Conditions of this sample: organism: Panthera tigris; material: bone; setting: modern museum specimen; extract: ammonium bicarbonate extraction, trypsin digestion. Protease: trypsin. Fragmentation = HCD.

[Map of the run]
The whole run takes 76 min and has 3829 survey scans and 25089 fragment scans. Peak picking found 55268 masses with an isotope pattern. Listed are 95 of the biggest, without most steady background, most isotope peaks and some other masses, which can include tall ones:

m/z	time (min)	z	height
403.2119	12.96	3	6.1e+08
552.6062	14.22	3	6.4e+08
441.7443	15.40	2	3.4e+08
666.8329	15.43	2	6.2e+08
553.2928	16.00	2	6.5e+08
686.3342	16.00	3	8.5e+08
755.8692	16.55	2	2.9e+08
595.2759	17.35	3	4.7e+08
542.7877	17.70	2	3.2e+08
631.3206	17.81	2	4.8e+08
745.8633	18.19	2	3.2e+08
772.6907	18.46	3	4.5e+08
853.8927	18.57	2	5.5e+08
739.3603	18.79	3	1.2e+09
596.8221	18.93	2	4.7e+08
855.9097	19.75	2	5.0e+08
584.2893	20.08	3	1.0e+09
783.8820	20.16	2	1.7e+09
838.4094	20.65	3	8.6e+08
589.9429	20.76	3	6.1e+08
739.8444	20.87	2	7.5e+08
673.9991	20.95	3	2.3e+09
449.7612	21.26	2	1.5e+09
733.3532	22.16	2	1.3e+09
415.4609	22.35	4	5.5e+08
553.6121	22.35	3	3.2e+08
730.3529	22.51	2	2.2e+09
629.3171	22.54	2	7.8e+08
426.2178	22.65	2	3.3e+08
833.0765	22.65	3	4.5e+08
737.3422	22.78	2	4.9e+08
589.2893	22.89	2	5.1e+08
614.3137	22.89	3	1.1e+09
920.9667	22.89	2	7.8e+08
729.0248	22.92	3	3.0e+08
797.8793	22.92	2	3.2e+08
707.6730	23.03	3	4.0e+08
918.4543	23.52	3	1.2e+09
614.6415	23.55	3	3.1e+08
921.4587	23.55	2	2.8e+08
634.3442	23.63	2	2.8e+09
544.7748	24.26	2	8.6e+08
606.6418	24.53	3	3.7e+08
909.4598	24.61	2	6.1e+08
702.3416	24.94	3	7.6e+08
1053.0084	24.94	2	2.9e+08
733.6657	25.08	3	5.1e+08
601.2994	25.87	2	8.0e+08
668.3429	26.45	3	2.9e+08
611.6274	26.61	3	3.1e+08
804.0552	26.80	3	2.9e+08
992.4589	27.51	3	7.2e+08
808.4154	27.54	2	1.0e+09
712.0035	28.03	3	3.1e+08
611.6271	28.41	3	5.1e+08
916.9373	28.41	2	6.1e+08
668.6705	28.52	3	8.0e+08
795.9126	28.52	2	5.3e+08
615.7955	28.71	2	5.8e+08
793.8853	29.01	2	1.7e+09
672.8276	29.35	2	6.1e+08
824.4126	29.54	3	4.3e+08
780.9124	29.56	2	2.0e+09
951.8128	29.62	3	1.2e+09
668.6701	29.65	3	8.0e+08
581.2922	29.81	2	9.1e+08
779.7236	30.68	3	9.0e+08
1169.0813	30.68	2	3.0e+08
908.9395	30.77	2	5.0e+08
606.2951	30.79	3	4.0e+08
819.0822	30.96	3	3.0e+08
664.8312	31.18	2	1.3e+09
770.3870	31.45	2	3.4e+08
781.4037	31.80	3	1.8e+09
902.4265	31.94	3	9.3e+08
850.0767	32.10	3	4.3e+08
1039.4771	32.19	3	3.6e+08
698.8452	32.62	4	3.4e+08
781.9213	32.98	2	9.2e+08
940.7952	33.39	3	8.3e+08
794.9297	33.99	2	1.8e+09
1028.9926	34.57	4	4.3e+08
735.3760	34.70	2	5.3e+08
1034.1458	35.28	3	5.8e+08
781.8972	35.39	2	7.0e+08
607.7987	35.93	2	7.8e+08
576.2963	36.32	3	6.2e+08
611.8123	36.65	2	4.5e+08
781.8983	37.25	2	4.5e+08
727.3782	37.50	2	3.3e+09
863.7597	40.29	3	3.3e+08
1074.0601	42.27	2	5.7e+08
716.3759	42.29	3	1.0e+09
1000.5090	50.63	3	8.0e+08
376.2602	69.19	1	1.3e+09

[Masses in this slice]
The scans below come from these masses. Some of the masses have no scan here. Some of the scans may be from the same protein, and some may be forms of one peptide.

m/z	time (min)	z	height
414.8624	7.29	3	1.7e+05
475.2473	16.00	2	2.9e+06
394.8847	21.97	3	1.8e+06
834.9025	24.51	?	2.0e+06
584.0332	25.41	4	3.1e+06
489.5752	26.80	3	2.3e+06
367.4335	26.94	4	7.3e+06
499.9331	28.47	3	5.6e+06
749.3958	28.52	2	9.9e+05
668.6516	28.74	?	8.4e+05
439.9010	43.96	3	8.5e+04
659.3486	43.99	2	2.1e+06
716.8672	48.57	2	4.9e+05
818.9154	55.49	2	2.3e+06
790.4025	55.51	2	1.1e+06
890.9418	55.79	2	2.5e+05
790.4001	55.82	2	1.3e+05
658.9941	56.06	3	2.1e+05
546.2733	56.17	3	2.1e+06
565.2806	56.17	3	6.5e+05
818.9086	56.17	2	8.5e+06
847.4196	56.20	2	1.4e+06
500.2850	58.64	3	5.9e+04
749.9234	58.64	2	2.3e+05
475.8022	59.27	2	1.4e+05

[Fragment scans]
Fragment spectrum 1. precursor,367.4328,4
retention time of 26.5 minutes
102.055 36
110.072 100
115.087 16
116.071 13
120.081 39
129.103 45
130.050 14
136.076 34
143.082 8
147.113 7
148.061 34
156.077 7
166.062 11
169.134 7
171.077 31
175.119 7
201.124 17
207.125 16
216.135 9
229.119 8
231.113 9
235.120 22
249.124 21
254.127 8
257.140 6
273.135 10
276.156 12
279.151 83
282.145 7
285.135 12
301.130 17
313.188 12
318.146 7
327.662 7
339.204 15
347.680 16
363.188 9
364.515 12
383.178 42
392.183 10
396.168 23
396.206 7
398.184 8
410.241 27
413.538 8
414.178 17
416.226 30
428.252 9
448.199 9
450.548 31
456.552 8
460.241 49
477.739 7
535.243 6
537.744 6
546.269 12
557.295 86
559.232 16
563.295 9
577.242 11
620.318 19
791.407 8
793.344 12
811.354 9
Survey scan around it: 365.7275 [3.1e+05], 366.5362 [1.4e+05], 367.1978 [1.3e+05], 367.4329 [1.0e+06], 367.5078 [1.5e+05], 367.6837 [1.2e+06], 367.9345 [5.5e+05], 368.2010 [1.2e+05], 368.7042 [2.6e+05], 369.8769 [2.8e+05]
Peptide call: VEFHYPHPPSKE [99%]
Ion assignments: imm. H 110.07 | y5 557.30 | y5^2+ 279.15 | y4 460.24 | imm. F 120.08 | imm. E 102.06 | imm. Y 136.08 | y1 148.06 | internal PPSK 410.24 | internal EFH-18 396.17 | internal PH 235.12 | internal HY 301.13 | a2 201.12 | internal EFH 414.18 | y6^2+ 347.68 | internal PH-28 207.13 | y1-18 130.05 | internal FH 285.14 | y9^2+ 546.27 | y9^3+ 364.52 | y2 276.16 | internal PSK 313.19 | internal EFHY 577.24 | internal HY-28 273.14 | y3 363.19 | internal FHY 448.20 | internal SK 216.14 | b2 229.12 | y11^3+ 456.55 | y7 791.41 | y10^3+ 413.54 | internal HYP 398.18 | y8^2+ 477.74 | y7^2+ 396.21 | internal PPS 282.15 | internal HYPH 535.24 | internal FH-28 257.14

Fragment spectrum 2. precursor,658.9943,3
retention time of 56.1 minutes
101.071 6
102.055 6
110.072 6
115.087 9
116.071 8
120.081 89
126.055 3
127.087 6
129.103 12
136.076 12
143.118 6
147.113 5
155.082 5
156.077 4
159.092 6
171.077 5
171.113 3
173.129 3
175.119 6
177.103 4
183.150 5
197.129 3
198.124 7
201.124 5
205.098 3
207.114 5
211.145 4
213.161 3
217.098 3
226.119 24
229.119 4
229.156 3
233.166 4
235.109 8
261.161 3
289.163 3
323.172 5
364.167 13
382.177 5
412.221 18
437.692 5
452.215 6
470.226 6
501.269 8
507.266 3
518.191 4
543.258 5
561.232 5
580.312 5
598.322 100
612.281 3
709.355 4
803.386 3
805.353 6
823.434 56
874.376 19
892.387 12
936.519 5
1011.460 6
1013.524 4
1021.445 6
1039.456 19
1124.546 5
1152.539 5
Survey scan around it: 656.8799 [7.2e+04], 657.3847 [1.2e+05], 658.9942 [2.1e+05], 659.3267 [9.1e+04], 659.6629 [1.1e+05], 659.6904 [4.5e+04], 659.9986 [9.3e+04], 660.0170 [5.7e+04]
Peptide call: PPSGGFDFSFLPQPPQEK [90%]
Ion assignments: y5 598.32 | imm. F 120.08 | y7 823.43 | internal PQ 226.12 | b9-18 874.38 | b10 1039.46 | y7^2+ 412.22 | internal FSF-18 364.17 | b9 892.39 | y1-18 129.10 | y4 501.27 | internal FS 235.11 | internal PQ-28 198.12 | b10-18 1021.45 | imm. Q 101.07 | internal PPQE 452.22 | a10 1011.46 | imm. E 102.06 | b8 805.35 | y1 147.11 | internal PSGGFD 561.23 | b11 1152.54 | internal FS-28 207.11 | y5-18 580.31 | b6 543.26 | internal LP-28 183.15 | internal FSF 382.18 | a11 1124.55 | internal PQP 323.17 | y8 936.52 | internal FL-28 233.17 | y6-17 709.36 | internal LP 211.15 | b2-18 177.10 | internal FL 261.16 | internal GF 205.10 | internal FS-18 217.10

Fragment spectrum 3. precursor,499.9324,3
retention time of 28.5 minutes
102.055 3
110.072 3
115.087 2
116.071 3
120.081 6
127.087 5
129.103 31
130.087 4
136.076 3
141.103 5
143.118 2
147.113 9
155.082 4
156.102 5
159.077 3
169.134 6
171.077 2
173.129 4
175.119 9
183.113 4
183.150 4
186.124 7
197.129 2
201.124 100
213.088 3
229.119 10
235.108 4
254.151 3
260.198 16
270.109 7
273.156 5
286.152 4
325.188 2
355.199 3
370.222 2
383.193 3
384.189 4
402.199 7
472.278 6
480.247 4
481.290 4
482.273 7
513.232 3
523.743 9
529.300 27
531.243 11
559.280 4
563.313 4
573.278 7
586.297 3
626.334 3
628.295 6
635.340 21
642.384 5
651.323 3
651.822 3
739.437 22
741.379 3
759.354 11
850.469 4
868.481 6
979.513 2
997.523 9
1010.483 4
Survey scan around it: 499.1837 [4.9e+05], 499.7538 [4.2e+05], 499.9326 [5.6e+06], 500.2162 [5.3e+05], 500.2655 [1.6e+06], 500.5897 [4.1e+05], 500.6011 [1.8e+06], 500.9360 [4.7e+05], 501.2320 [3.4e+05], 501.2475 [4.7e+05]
Peptide call: DISGKEEPIGPDLK [99%]
Ion assignments: a2 201.12 | y1-18 129.10 | y5 529.30 | y7 739.44 | y12^2+ 635.34 | y2 260.20 | b7 759.35 | b2 229.12 | y9 997.52 | y1 147.11 | internal GPD 270.11 | internal SGKE 402.20 | internal GK 186.12 | y8 868.48 | y4 472.28 | internal GP-28 127.09 | y6 642.38 | internal SGK 273.16 | internal GP 155.08 | y1-17 130.09 | internal PIGPD 480.25 | y8-18 850.47 | y10^2+ 563.31 | internal PD 213.09 | y12-18^2+ 626.33 | imm. E 102.06 | internal IGPD 383.19 | y9-18 979.51 | y7^2+ 370.22

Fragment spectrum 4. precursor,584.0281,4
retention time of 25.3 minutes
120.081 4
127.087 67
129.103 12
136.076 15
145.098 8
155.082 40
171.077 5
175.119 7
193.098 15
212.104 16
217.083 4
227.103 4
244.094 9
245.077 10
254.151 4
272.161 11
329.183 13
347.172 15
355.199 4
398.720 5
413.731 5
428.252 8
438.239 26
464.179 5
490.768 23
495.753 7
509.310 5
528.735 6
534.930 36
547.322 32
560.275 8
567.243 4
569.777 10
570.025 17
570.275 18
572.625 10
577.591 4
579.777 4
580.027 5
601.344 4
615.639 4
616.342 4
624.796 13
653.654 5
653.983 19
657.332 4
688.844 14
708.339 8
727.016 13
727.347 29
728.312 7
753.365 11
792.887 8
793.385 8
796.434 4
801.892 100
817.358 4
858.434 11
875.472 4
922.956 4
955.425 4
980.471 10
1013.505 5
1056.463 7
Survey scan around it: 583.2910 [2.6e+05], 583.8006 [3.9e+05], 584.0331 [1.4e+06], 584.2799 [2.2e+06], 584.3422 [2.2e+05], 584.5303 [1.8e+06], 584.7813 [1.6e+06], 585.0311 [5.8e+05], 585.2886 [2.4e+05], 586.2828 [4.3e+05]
Peptide call: GPGYNEIPEKEEN[Deamidated]GRN[Deamidated]TIGTR [90%]
Ion assignments: y14^2+ 801.89 | a2 127.09 | b2 155.08 | y14^3+ 534.93 | y5 547.32 | y19^3+ isotope 727.35 | y8^2+ 438.24 | y20^4+ 2nd isotope 570.28 | y20^4+ isotope 570.03 | b3 212.10 | imm. Y 136.08 | y12^2+ 688.84 | y11^2+ 624.80 | y19^3+ 727.02 | y15^2+ 858.43 | internal TIG 272.16 | y13^2+ 753.37 | y15^3+ 572.63 | internal EN[Deamidated] 245.08 | y20^4+ 569.78 | internal NE 244.09 | y10^2+ 560.28 | y14-17^2+ 793.39 | y14-18^2+ 792.89 | y9^2+ 495.75 | y1 175.12 | internal PEKEEN[Deamidated] 728.31 | internal GYNE 464.18 | y17^3+ 653.65 | precursor-17^4+ isotope 580.03 | internal N[Deamidated]T 217.08 | y16^2+ 922.96 | internal PE 227.10 | internal PEK 355.20 | y8 875.47 | precursor-17^4+ 579.78 | y16^3+ 615.64 | internal TIG-18 254.15

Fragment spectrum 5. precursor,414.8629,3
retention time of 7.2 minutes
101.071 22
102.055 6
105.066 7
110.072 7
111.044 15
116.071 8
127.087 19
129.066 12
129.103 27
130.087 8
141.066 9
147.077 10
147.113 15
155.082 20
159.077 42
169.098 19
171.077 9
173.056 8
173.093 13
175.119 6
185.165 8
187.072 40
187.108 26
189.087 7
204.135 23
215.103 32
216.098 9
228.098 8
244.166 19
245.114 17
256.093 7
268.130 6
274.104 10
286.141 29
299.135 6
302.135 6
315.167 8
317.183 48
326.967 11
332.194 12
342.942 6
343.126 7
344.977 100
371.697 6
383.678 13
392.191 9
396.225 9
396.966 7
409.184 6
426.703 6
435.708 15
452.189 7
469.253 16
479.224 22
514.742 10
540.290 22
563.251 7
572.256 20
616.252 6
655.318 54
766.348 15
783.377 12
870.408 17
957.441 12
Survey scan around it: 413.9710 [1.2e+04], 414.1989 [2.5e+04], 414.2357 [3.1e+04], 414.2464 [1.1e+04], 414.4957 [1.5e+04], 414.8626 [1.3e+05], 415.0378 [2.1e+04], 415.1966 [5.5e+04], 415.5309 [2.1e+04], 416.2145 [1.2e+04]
Peptide call: VDASSQN[Deamidated]AHQGK [98%]
Ion assignments: y6 655.32 | internal AS 159.08 | internal DA 187.07 | b2 215.10 | b3 286.14 | y1-18 129.10 | a2 187.11 | y2 204.14 | y5 540.29 | imm. Q 101.07 | y9^2+ 479.22 | y11^2+ 572.26 | y8 870.41 | y4 469.25 | y7-17 766.35 | y8^2+ 435.71 | y1 147.11 | y7-17^2+ 383.68 | y9 957.44 | y7 783.38 | y3 332.19 | y10^2+ 514.74 | internal DAS 274.10 | internal AS-18 141.07 | internal SQ 216.10 | y7^2+ 392.19 | y3-17 315.17 | y1-17 130.09 | y11-18^2+ 563.25 | imm. H 110.07 | internal DAS-18 256.09 | internal QN[Deamidated]AH 452.19 | precursor-17^3+ 409.18 | y8-18^2+ 426.70 | b3-18 268.13

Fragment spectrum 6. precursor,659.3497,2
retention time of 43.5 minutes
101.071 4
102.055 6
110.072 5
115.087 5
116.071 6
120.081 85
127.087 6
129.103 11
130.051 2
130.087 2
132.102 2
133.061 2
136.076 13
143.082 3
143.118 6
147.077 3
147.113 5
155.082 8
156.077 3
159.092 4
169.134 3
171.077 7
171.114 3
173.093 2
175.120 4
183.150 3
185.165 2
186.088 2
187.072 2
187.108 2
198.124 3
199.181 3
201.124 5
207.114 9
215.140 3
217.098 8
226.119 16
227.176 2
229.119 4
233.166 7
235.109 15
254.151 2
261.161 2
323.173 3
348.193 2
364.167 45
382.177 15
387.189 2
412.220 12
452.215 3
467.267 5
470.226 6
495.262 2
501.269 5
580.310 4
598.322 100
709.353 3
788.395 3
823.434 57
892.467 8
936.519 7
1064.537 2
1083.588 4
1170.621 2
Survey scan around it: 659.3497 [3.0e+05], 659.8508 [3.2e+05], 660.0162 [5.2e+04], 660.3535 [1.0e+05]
Against scan 2, the neutral mass is about 657.28 Da lighter. Shared peaks include that scan's y1, y4, y5, y7, y7^2+ and y8. Moved by the same mass: that scan's b9 to 235.11 (b2 here), b10 to 382.18 (b3 here), b11 to 495.26 (b4 here).
Peptide call: FSFLPQPPQEK [99%]
Ion assignments: y5 598.32 | imm. F 120.08 | y7 823.43 | b3-18 364.17 | internal PQ 226.12 | b2 235.11 | b3 382.18 | y7^2+ 412.22 | y1-18 129.10 | a2 207.11 | b2-18 217.10 | y8 936.52 | internal FL-28 233.17 | imm. E 102.06 | y4 501.27 | y1 147.11 | a4 467.27 | y5-18 580.31 | imm. Q 101.07 | y9 1083.59 | internal PQ-28 198.12 | internal PQP 323.17 | internal PPQE 452.22 | y6-17 709.35 | y1-17 130.09 | b4 495.26 | y10 1170.62 | internal SFL 348.19 | internal FL 261.16 | y3-17 387.19

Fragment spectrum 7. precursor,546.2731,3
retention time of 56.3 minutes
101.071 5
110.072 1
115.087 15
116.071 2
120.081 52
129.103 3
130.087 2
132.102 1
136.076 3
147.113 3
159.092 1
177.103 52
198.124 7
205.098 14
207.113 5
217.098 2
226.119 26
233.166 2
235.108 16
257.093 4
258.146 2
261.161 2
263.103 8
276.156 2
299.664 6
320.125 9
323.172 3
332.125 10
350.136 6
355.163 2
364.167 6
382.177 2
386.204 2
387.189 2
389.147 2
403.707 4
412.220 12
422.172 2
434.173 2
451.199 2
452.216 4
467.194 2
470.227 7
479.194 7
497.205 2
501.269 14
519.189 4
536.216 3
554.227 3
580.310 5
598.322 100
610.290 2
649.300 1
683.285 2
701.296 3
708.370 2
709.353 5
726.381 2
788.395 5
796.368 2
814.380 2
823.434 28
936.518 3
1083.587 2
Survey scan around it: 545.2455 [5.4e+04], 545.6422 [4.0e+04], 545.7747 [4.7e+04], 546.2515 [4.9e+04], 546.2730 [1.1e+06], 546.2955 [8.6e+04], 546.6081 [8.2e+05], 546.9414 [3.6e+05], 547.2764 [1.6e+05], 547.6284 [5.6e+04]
Relative to scan 6, this peptide measures about 319.11 Da heavier. The peaks in common include that scan's y1, y4, y5, y7, y7^2+, y8 and y9. Moved by the same mass: scan 6's b2 to 554.23 (b5 here), b3 to 701.30 (b6 here), b4 to 814.38 (b7 here).
Peptide call: GFDFSFLPQPPQEK [99%]
Ion assignments: y5 598.32 | a2 177.10 | imm. F 120.08 | y7 823.43 | internal PQ 226.12 | internal FS 235.11 | y4 501.27 | b2 205.10 | y7^2+ 412.22 | internal DFS-18 332.13 | b3 320.13 | internal FD 263.10 | internal PQ-28 198.12 | internal FSF-18 364.17 | y5^2+ 299.66 | internal DFS 350.14 | y6-17 709.35 | imm. Q 101.07 | internal FS-28 207.11 | y5-18 580.31 | internal PPQE 452.22 | y7-17^2+ 403.71 | b5 554.23 | y8 936.52 | internal PQP 323.17 | y1-18 129.10 | b6 701.30 | b5-18 536.22 | y1 147.11 | internal FSF 382.18 | b6-18 683.29 | y6-18 708.37 | internal FS-18 217.10 | y3-17 387.19 | b4 467.19 | internal FL-28 233.17 | internal FDFS 497.21 | internal PQE 355.16 | y2-18 258.15 | b7 814.38 | y6 726.38 | b7-18 796.37 | internal FL 261.16 | y2 276.16 | y9 1083.59 | y3-18 386.20 | y1-17 130.09

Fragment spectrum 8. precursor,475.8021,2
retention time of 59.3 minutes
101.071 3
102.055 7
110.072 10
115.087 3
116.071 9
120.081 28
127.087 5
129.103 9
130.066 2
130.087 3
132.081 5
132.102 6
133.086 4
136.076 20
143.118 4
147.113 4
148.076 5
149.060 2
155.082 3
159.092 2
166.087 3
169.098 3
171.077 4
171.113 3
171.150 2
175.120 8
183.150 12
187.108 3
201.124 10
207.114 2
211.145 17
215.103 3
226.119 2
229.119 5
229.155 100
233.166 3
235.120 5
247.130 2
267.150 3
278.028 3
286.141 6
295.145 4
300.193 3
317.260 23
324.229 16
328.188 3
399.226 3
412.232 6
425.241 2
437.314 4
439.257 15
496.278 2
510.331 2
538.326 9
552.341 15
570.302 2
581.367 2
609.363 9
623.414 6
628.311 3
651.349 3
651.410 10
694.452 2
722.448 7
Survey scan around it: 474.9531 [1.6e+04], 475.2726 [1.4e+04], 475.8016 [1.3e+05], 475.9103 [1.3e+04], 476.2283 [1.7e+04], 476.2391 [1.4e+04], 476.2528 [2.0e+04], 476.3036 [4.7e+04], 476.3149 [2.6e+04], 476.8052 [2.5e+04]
Peptide call: LPIIDVAPL [99%]
Ion assignments: y2 229.16 | b2 211.15 | b3 324.23 | internal PIID 439.26 | b5 552.34 | a2 183.15 | b6 651.41 | internal ID-28 201.12 | internal PIIDV 538.33 | y6-18 609.36 | b7 722.45 | a6 623.41 | y1 132.10 | internal DVA 286.14 | internal ID 229.12 | internal VA-28 143.12 | b4 437.31 | internal AP 169.10 | internal IDV 328.19 | internal DV 215.10 | internal IDVA 399.23 | y3 300.19 | internal DV-28 187.11 | internal VA 171.11 | y5-18 496.28 | a7 694.45

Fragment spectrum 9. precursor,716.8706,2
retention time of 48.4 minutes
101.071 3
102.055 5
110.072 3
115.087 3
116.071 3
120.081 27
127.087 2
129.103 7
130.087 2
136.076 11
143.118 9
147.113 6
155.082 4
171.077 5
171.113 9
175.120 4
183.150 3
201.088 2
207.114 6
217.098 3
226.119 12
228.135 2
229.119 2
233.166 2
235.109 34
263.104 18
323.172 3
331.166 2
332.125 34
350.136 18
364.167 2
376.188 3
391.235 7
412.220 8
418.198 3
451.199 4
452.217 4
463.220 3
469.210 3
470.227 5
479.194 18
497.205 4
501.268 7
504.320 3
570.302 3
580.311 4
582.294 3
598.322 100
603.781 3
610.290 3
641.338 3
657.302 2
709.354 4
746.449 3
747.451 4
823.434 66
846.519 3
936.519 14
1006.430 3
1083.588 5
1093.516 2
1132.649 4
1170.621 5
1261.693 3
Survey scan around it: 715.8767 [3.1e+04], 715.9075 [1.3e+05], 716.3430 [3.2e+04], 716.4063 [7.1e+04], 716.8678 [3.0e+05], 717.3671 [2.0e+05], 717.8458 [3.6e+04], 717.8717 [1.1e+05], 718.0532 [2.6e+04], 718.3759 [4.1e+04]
Relative to scan 6, the neutral mass is about 115.04 Da heavier. Shared peaks include scan 6's y1, y4, y5, y7, y7^2+, y8, y9 and y10. Moved by the same mass: scan 6's b4 to 610.29 (b5 here).
Peptide call: DFSFLPQPPQEK [90%]
Ion assignments: y5 598.32 | y7 823.43 | b3-18 332.13 | a2 235.11 | imm. F 120.08 | b3 350.14 | b4-18 479.19 | b2 263.10 | y8 936.52 | internal PQ 226.12 | y7^2+ 412.22 | y4 501.27 | y1-18 129.10 | y1 147.11 | y10 1170.62 | y9 1083.59 | imm. E 102.06 | y6-17 709.35 | y5-18 580.31 | b4 497.21 | internal PPQE 452.22 | imm. Q 101.07 | b5 610.29 | internal PQP 323.17 | a5 582.29 | a4 469.21 | y1-17 130.09

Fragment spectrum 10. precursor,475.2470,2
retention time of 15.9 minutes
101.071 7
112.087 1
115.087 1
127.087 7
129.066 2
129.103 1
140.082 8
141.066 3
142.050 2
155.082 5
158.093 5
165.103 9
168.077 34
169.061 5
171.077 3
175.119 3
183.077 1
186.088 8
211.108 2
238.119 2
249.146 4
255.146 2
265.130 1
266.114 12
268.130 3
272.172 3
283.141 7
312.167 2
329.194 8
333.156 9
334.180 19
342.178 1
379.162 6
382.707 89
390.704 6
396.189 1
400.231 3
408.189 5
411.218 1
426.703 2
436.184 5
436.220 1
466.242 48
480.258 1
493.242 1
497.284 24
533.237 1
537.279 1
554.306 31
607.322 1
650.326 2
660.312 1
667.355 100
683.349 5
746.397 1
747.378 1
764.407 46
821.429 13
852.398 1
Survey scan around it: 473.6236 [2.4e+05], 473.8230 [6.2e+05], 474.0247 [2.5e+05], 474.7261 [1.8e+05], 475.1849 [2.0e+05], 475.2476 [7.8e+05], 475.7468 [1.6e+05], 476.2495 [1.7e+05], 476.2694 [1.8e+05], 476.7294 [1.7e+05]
Peptide call: QGPP[Oxidation]GPPGAR [90%]
Ion assignments: y7 667.36 | y8^2+ 382.71 | precursor-18^2+ 466.24 | y8 764.41 | b2-18 168.08 | y6 554.31 | y5 497.28 | y7^2+ 334.18 | y9 821.43 | b3-17 266.11 | b2 186.09 | b3 283.14 | a1 101.07 | internal GP-28 127.09 | b4-17 379.16 | b5-17 436.18 | b2-17 169.06 | a2 158.09 | internal GP 155.08 | y5^2+ 249.15 | internal GPP[Oxidation] 268.13 | y4 400.23 | internal P[Oxidation]G 171.08 | y1 175.12 | y7-17 650.33 | internal PP[Oxidation] 211.11 | a3 255.15 | internal GA 129.07 | y8-17 747.38 | b3-18 265.13 | y9^2+ 411.22 | b4 396.19 | imm. R-17 112.09 | b6-17 533.24 | y6-17 537.28 | internal P[Oxidation]GPPGA 493.24 | y5-17 480.26

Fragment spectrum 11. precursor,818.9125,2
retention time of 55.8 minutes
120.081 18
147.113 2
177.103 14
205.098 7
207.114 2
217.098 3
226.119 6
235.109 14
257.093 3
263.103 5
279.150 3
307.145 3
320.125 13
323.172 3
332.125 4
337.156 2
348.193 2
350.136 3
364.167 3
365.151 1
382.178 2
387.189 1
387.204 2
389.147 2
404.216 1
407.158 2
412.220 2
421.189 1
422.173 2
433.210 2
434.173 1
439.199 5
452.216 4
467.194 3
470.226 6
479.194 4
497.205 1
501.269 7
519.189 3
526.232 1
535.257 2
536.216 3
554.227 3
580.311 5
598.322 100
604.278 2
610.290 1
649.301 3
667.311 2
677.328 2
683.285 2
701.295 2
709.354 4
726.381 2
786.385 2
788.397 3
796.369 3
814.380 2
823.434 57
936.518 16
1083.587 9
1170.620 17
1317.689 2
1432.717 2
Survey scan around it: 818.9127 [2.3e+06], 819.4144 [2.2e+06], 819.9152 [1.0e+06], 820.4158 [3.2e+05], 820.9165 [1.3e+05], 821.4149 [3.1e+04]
Same neutral mass as scan 7, in a different charge state and at about the same time. Recurring here: scan 7's y1, y4, y5, y6, y7, y7^2+, y8 and y9.
Peptide call: GFDFSFLPQPPQEK [99%]
Ion assignments: y5 598.32 | y7 823.43 | imm. F 120.08 | y10 1170.62 | y8 936.52 | internal FS 235.11 | a2 177.10 | b3 320.13 | y9 1083.59 | b2 205.10 | y4 501.27 | internal PQ 226.12 | y5-18 580.31 | internal FD 263.10 | a4 439.20 | internal DFS-18 332.13 | internal PPQE 452.22 | y6-17 709.35 | internal FSF-18 364.17 | internal DFS 350.14 | b5 554.23 | internal FS-18 217.10 | b4 467.19 | b5-18 536.22 | b7-18 796.37 | internal PQP 323.17 | y12 1432.72 | internal PQPPQE 677.33 | b6-18 683.29 | b6 701.30 | internal FSF 382.18 | b7 814.38 | internal FS-28 207.11 | a7 786.39 | y7^2+ 412.22 | y11 1317.69 | y1 147.11 | y6 726.38 | internal SFL 348.19 | y3-17 387.19 | internal FDFS 497.21 | a5 526.23 | y3 404.22

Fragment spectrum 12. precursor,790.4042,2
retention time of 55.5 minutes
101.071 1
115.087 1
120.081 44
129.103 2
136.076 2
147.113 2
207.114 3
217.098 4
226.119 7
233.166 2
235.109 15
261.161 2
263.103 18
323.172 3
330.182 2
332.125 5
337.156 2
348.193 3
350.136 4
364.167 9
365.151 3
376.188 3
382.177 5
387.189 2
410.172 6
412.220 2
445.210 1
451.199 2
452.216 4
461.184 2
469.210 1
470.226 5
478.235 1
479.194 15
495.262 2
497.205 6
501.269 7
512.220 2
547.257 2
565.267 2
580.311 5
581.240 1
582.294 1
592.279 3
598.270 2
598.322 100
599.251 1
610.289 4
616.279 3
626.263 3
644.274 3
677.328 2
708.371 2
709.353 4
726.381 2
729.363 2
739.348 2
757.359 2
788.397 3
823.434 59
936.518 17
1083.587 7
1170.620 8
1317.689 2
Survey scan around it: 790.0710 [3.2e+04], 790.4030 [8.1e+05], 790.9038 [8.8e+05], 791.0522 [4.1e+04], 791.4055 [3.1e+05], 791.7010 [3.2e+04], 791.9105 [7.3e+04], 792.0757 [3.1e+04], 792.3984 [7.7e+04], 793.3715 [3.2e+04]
Compared with scan 7, this peptide measures about 57.00 Da lighter. Shared peaks include that scan's y1, y4, y5, y6, y7, y7^2+, y8 and y9. Shifted by that mass: scan 7's b7 to 757.36 (b6 here).
Peptide call: FDFSFLPQPPQEK [90%]
Ion assignments: y5 598.32 | y7 823.43 | imm. F 120.08 | b2 263.10 | y8 936.52 | b4-18 479.19 | a2 235.11 | y10 1170.62 | y9 1083.59 | internal PQ 226.12 | y4 501.27 | b4 497.21 | b3 410.17 | y5-18 580.31 | internal DFS-18 332.13 | a3 382.18 | internal PPQE 452.22 | internal DFS 350.14 | y6-17 709.35 | internal SFL 348.19 | b5-18 626.26 | b5 644.27 | internal PQP 323.17 | a5 616.28 | y7^2+ 412.22 | internal FL 261.16 | internal FL-28 233.17 | internal FSFL 495.26 | y11 1317.69 | y1 147.11 | a6 729.36 | b6 757.36 | internal SFL-18 330.18 | internal PQPPQE 677.33 | y1-18 129.10 | b6-18 739.35 | y3-17 387.19 | y6 726.38 | y6-18 708.37 | imm. Q 101.07 | a4 469.21

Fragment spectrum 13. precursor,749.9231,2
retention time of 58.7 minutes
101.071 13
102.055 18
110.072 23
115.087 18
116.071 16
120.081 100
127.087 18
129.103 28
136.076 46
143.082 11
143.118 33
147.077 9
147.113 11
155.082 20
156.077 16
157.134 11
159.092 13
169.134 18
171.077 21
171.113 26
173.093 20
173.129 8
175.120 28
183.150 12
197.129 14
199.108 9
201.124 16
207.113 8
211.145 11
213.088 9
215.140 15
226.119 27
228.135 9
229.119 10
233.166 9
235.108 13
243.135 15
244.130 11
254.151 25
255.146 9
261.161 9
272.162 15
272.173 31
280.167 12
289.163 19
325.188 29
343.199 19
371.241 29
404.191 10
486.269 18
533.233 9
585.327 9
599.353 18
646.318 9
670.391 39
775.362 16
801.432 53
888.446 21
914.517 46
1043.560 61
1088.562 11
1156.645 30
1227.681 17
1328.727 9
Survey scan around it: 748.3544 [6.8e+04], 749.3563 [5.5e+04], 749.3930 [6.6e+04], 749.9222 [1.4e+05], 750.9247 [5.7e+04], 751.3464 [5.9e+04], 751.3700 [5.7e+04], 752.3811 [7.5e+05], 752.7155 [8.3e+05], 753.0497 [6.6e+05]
Peptide call: GITALELMAIDVPR [99%]
Ion assignments: y9 1043.56 | y7 801.43 | y8 914.52 | y6 670.39 | a2 143.12 | y2 272.17 | y10 1156.65 | b4-18 325.19 | y3 371.24 | y1 175.12 | b2 171.11 | b3-18 254.15 | internal TA 173.09 | internal TA-18 155.08 | b4 343.20 | y4 486.27 | internal VP-28 169.13 | y5 599.35 | imm. E 102.06 | b12 1227.68 | internal ID-28 201.12 | internal IT 215.14 | b3 272.16 | internal LE 243.14 | internal VP 197.13 | internal ID 229.12 | y2-17 255.15 | b6 585.33 | y12 1328.73

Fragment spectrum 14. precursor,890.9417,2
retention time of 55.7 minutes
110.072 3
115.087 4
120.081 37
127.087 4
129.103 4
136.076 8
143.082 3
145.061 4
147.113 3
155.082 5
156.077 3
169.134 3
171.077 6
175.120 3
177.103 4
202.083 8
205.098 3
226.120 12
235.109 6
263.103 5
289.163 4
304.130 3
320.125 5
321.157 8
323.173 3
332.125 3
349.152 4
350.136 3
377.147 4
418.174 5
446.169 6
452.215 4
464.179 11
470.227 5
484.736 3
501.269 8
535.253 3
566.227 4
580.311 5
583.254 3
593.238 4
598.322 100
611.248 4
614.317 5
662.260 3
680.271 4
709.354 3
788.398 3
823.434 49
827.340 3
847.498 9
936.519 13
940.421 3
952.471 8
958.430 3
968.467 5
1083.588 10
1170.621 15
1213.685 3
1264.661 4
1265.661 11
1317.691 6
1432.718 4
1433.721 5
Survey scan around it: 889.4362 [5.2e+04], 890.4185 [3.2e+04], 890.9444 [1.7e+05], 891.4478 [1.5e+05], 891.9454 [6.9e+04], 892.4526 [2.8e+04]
Relative to scan 11, the neutral mass is about 144.06 Da heavier. The peaks in common include scan 11's y4, y5, y7, y8, y9, y10, y11 and y12. Moved by the same mass: scan 11's b2 to 349.15 (b4 here), b3 to 464.18 (b5 here), b4 to 611.25 (b6 here), b7 to 958.43 (b9 here).
Peptide call: SGGFDFSFLPQPPQEK [90%]
Ion assignments: y5 598.32 | y7 823.43 | imm. F 120.08 | y10 1170.62 | y8 936.52 | internal PQ 226.12 | b5 464.18 | y9 1083.59 | a4 321.16 | y4 501.27 | b3 202.08 | internal FS 235.11 | y11 1317.69 | b5-18 446.17 | internal GFD 320.13 | internal FD 263.10 | y12 isotope 1433.72 | y5-18 580.31 | internal GGFD 377.15 | y12 1432.72 | y1-18 129.10 | internal GF-28 177.10 | b6 611.25 | b7-18 680.27 | b2 145.06 | b6-18 593.24 | internal PPQE 452.22 | b4 349.15 | y6-17 709.35 | internal DFS-18 332.13 | b9-18 940.42 | b9 958.43 | y1 147.11 | a6 583.25 | b8-18 827.34 | internal DFS 350.14 | internal PQP 323.17 | internal GF 205.10

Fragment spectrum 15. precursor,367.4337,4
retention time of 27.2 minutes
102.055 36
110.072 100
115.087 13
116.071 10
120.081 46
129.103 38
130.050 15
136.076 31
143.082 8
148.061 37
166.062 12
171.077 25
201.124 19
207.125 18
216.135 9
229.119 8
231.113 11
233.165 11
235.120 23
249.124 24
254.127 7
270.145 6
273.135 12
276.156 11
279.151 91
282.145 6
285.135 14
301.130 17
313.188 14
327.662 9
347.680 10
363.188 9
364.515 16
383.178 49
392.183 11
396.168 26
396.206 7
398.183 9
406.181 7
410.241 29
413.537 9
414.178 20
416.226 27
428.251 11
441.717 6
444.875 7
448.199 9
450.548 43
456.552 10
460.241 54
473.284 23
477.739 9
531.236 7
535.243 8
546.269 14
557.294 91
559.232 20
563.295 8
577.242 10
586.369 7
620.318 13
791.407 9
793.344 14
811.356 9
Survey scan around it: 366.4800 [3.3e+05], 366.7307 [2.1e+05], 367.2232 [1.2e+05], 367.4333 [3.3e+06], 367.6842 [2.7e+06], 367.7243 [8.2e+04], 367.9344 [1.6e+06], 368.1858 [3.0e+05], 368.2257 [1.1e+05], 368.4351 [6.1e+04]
The same precursor as scan 1. Recurring here: scan 1's y6^2+, y7, y7^2+, y8^2+, y9^2+, y9^3+, y10^3+ and y11^3+.
Peptide call: VEFHYPHPPSKE [99%]
Ion assignments: imm. H 110.07 | y5 557.29 | y5^2+ 279.15 | y4 460.24 | imm. F 120.08 | y1 148.06 | imm. E 102.06 | imm. Y 136.08 | internal PPSK 410.24 | internal EFH-18 396.17 | internal PH 235.12 | internal EFH 414.18 | a2 201.12 | internal PH-28 207.13 | internal HY 301.13 | y9^3+ 364.52 | y1-18 130.05 | y9^2+ 546.27 | internal FH 285.14 | internal PSK 313.19 | internal HY-28 273.14 | y2 276.16 | internal EFHY 577.24 | y6^2+ 347.68 | y11^3+ 456.55 | internal HYP 398.18 | internal FHY 448.20 | y7 791.41 | y10^3+ 413.54 | y8^2+ 477.74 | internal SK 216.14 | y3 363.19 | internal HYPH 535.24 | b2 229.12 | y7^2+ 396.21 | internal PPS 282.15 | y5-18^2+ 270.15

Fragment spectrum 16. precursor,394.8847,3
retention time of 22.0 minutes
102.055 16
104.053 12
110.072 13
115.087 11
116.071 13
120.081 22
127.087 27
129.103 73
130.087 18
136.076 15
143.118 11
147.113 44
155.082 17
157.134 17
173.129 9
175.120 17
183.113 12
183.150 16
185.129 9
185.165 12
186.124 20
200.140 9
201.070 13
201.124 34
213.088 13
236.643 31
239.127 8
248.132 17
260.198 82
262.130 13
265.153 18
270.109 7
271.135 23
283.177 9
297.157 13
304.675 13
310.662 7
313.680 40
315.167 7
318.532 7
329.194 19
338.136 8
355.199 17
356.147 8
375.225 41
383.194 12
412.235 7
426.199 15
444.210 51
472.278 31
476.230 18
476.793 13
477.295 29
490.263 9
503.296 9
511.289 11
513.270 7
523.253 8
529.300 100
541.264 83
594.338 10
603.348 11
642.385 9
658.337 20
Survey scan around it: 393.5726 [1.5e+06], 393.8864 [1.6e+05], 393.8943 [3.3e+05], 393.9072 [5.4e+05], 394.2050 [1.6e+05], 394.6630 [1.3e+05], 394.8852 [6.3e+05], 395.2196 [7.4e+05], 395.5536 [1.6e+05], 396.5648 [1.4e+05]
Compared with scan 3, the neutral mass is about 315.14 Da lighter. Recurring here: scan 3's y1, y2, y4, y5 and y6. Moved by the same mass: that scan's b7 to 444.21 (b4 here).
Peptide call: GKEEPIGPDLK [99%]
Ion assignments: y5 529.30 | b5 541.26 | y2 260.20 | y1-18 129.10 | b4 444.21 | y1 147.11 | y3 375.23 | y4 472.28 | y4^2+ 236.64 | internal GP-28 127.09 | b5^2+ 271.14 | b2 186.12 | y5^2+ 265.15 | y1-17 130.09 | internal GP 155.08 | imm. E 102.06 | b4-18 426.20 | b5-18^2+ 262.13 | b3-18 297.16 | internal PD 213.09 | internal IGPD 383.19 | y5-18 511.29 | y9-18^2+ 490.26 | y6 642.39 | internal EEP-18 338.14 | b5-18 523.25 | internal EEP 356.15 | b3 315.17 | internal GPD 270.11 | a5 513.27

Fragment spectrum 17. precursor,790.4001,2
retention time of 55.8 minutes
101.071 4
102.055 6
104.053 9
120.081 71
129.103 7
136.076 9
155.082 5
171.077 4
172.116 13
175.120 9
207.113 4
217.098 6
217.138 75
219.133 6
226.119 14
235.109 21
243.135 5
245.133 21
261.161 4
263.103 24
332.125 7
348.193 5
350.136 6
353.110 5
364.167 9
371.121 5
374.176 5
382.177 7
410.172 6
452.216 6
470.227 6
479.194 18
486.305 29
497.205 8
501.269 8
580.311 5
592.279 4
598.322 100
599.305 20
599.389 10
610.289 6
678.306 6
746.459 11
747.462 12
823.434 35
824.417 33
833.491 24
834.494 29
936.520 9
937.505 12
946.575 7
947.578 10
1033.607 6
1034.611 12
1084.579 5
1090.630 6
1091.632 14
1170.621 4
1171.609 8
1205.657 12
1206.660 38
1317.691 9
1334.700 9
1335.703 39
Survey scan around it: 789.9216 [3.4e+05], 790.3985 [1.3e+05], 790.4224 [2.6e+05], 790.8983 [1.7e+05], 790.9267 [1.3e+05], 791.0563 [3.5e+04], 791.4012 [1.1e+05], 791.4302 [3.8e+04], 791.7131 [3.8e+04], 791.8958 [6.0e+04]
Same precursor as scan 12 and at about the same time. Recurring here: that scan's b3, b4, y4, y5, y7, y8, y10 and y11.
Peptide call: FDFSFLPQPPQEK [99%]
Ion assignments: y5 598.32 | imm. F 120.08 | y7 823.43 | b2 263.10 | a2 235.11 | b4-18 479.19 | y11 1317.69 | y8 936.52 | b4 497.21 | y4 501.27 | y1-18 129.10 | internal DFS-18 332.13 | a3 382.18 | internal DFS 350.14 | internal PPQE 452.22 | b3 410.17 | imm. E 102.06 | internal SFL 348.19 | y5-18 580.31 | imm. Q 101.07 | y10 1170.62

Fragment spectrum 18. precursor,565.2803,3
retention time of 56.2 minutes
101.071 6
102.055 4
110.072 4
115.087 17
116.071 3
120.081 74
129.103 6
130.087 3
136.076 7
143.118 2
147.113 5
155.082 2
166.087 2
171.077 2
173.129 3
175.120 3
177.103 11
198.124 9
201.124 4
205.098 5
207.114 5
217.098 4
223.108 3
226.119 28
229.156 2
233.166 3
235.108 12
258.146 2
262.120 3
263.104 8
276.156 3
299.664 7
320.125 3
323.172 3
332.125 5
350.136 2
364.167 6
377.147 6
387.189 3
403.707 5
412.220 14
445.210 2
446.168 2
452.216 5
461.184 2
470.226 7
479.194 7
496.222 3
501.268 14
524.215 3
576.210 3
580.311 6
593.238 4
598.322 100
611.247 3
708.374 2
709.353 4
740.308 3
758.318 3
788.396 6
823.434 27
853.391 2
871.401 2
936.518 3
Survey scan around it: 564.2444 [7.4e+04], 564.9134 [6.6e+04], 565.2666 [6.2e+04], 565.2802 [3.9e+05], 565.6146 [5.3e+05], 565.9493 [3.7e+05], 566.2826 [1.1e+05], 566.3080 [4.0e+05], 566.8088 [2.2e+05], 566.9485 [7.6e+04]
Against scan 11, the neutral mass is about 57.01 Da heavier. The peaks in common include scan 11's y1, y4, y5, y7, y7^2+ and y8. Moved by the same mass: that scan's b4 to 524.22 (b5 here), b5 to 611.25 (b6 here), b6 to 758.32 (b7 here), b7 to 871.40 (b8 here).
Peptide call: GGFDFSFLPQPPQEK [99%]
Ion assignments: y5 598.32 | imm. F 120.08 | internal PQ 226.12 | y7 823.43 | y7^2+ 412.22 | y4 501.27 | internal FS 235.11 | internal GF-28 177.10 | internal PQ-28 198.12 | internal FD 263.10 | y5^2+ 299.66 | imm. Q 101.07 | y1-18 129.10 | b4 377.15 | y5-18 580.31 | internal DFS-18 332.13 | y1 147.11 | internal FS-28 207.11 | internal PPQE 452.22 | internal GF 205.10 | y7-17^2+ 403.71 | y6-17 709.35 | internal FS-18 217.10 | imm. E 102.06 | b6-18 593.24 | b3 262.12 | b7-18 740.31 | b7 758.32 | internal PQP 323.17 | b6 611.25 | y8 936.52 | internal GFD 320.13 | y2 276.16 | a5 496.22 | y1-17 130.09 | b5 524.22 | y3-17 387.19 | internal DFS 350.14 | y6-18 708.37 | b8-18 853.39 | y2-18 258.15 | b8 871.40

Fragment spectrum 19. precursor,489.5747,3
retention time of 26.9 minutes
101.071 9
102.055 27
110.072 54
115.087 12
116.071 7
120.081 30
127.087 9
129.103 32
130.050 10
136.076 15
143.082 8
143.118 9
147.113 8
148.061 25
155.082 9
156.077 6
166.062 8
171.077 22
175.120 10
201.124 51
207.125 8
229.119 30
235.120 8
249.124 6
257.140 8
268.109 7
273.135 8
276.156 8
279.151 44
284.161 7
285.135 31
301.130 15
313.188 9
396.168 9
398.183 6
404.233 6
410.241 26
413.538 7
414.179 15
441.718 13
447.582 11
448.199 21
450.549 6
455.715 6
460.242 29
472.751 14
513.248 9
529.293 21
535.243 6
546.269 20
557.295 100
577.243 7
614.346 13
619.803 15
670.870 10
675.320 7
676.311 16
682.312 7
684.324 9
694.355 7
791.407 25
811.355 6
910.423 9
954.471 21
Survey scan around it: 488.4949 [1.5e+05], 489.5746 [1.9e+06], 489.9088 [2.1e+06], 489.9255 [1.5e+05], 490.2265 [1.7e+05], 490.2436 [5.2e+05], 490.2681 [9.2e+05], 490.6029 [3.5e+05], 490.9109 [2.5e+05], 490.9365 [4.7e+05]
The same neutral mass as scan 1, in a different charge state and at about the same time. Recurring here: scan 1's y1, y2, y4, y5, y5^2+, y7, y9^2+ and y10^3+.
Peptide call: VEFHYPHPPSKE [99%]
Ion assignments: y5 557.30 | imm. H 110.07 | a2 201.12 | y5^2+ 279.15 | internal FH 285.14 | imm. F 120.08 | b2 229.12 | y4 460.24 | imm. E 102.06 | internal PPSK 410.24 | y1 148.06 | y7 791.41 | y8 954.47 | internal FHY 448.20 | y9^2+ 546.27 | b5 676.31 | imm. Y 136.08 | y10^2+ 619.80 | internal HY 301.13 | internal EFH 414.18 | y1-18 130.05 | b4 513.25 | b7 910.42 | y11^2+ 684.32 | internal PSK 313.19 | internal EFH-18 396.17 | internal FH-28 257.14 | internal PH-28 207.13 | y2 276.16 | internal HY-28 273.14 | internal PH 235.12 | y10^3+ 413.54 | y11-18^2+ 675.32 | y6 694.36 | internal EFHY 577.24 | b7^2+ 455.72 | internal HYPH 535.24 | internal HYP 398.18

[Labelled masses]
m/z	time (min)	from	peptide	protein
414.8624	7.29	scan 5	VDASSQN[Deamidated]AHQGK	MEPE
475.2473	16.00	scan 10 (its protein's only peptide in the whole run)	QGPP[Oxidation]GPPGAR	COL4A4 (rests on one peptide)
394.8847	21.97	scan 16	GKEEPIGPDLK	MEPE
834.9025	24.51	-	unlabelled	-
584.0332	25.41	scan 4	GPGYNEIPEKEEN[Deamidated]GRN[Deamidated]TIGTR	MEPE
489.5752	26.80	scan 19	VEFHYPHPPSKE	MEPE
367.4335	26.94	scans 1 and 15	VEFHYPHPPSKE	MEPE
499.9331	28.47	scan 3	DISGKEEPIGPDLK	MEPE
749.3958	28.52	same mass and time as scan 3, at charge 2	DISGKEEPIGPDLK	MEPE
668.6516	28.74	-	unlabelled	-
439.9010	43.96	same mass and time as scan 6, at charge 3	FSFLPQPPQEK	COL1A1
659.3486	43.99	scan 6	FSFLPQPPQEK	COL1A1
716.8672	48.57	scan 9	DFSFLPQPPQEK	COL1A1
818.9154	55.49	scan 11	GFDFSFLPQPPQEK	COL1A1
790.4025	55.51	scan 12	FDFSFLPQPPQEK	COL1A1
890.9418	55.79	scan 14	SGGFDFSFLPQPPQEK	COL1A1
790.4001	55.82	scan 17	FDFSFLPQPPQEK	COL1A1
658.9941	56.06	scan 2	PPSGGFDFSFLPQPPQEK	COL1A1
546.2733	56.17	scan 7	GFDFSFLPQPPQEK	COL1A1
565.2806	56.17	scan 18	GGFDFSFLPQPPQEK	COL1A1
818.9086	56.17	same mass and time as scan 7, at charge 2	GFDFSFLPQPPQEK	COL1A1
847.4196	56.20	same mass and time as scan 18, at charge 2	GGFDFSFLPQPPQEK	COL1A1
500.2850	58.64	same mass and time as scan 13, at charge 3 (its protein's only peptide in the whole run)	GITALELMAIDVPR	Coagulation factor VII (A0A8C8WJV1) (rests on one peptide)
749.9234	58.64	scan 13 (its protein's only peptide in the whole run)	GITALELMAIDVPR	Coagulation factor VII (A0A8C8WJV1) (rests on one peptide)
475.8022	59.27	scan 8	LPIIDVAPL	COL1A1

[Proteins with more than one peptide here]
- Scans 1, 3, 4, 5, 15, 16 and 19: 5 peptides of Matrix extracellular phosphoglycoprotein (MEPE, A0A8C8WWX6, Panthera leo). These scans cover residues 295-308, 326-346 and 385-408 of its 553 residues.
- Scans 2, 6, 7, 8, 9, 11, 12, 14, 17 and 18: 8 peptides of Collagen type I alpha 1 chain (COL1A1, A0A8C8Y4U8, Panthera leo). These scans cover residues 1188-1205 and 1434-1442 of its 1461 residues.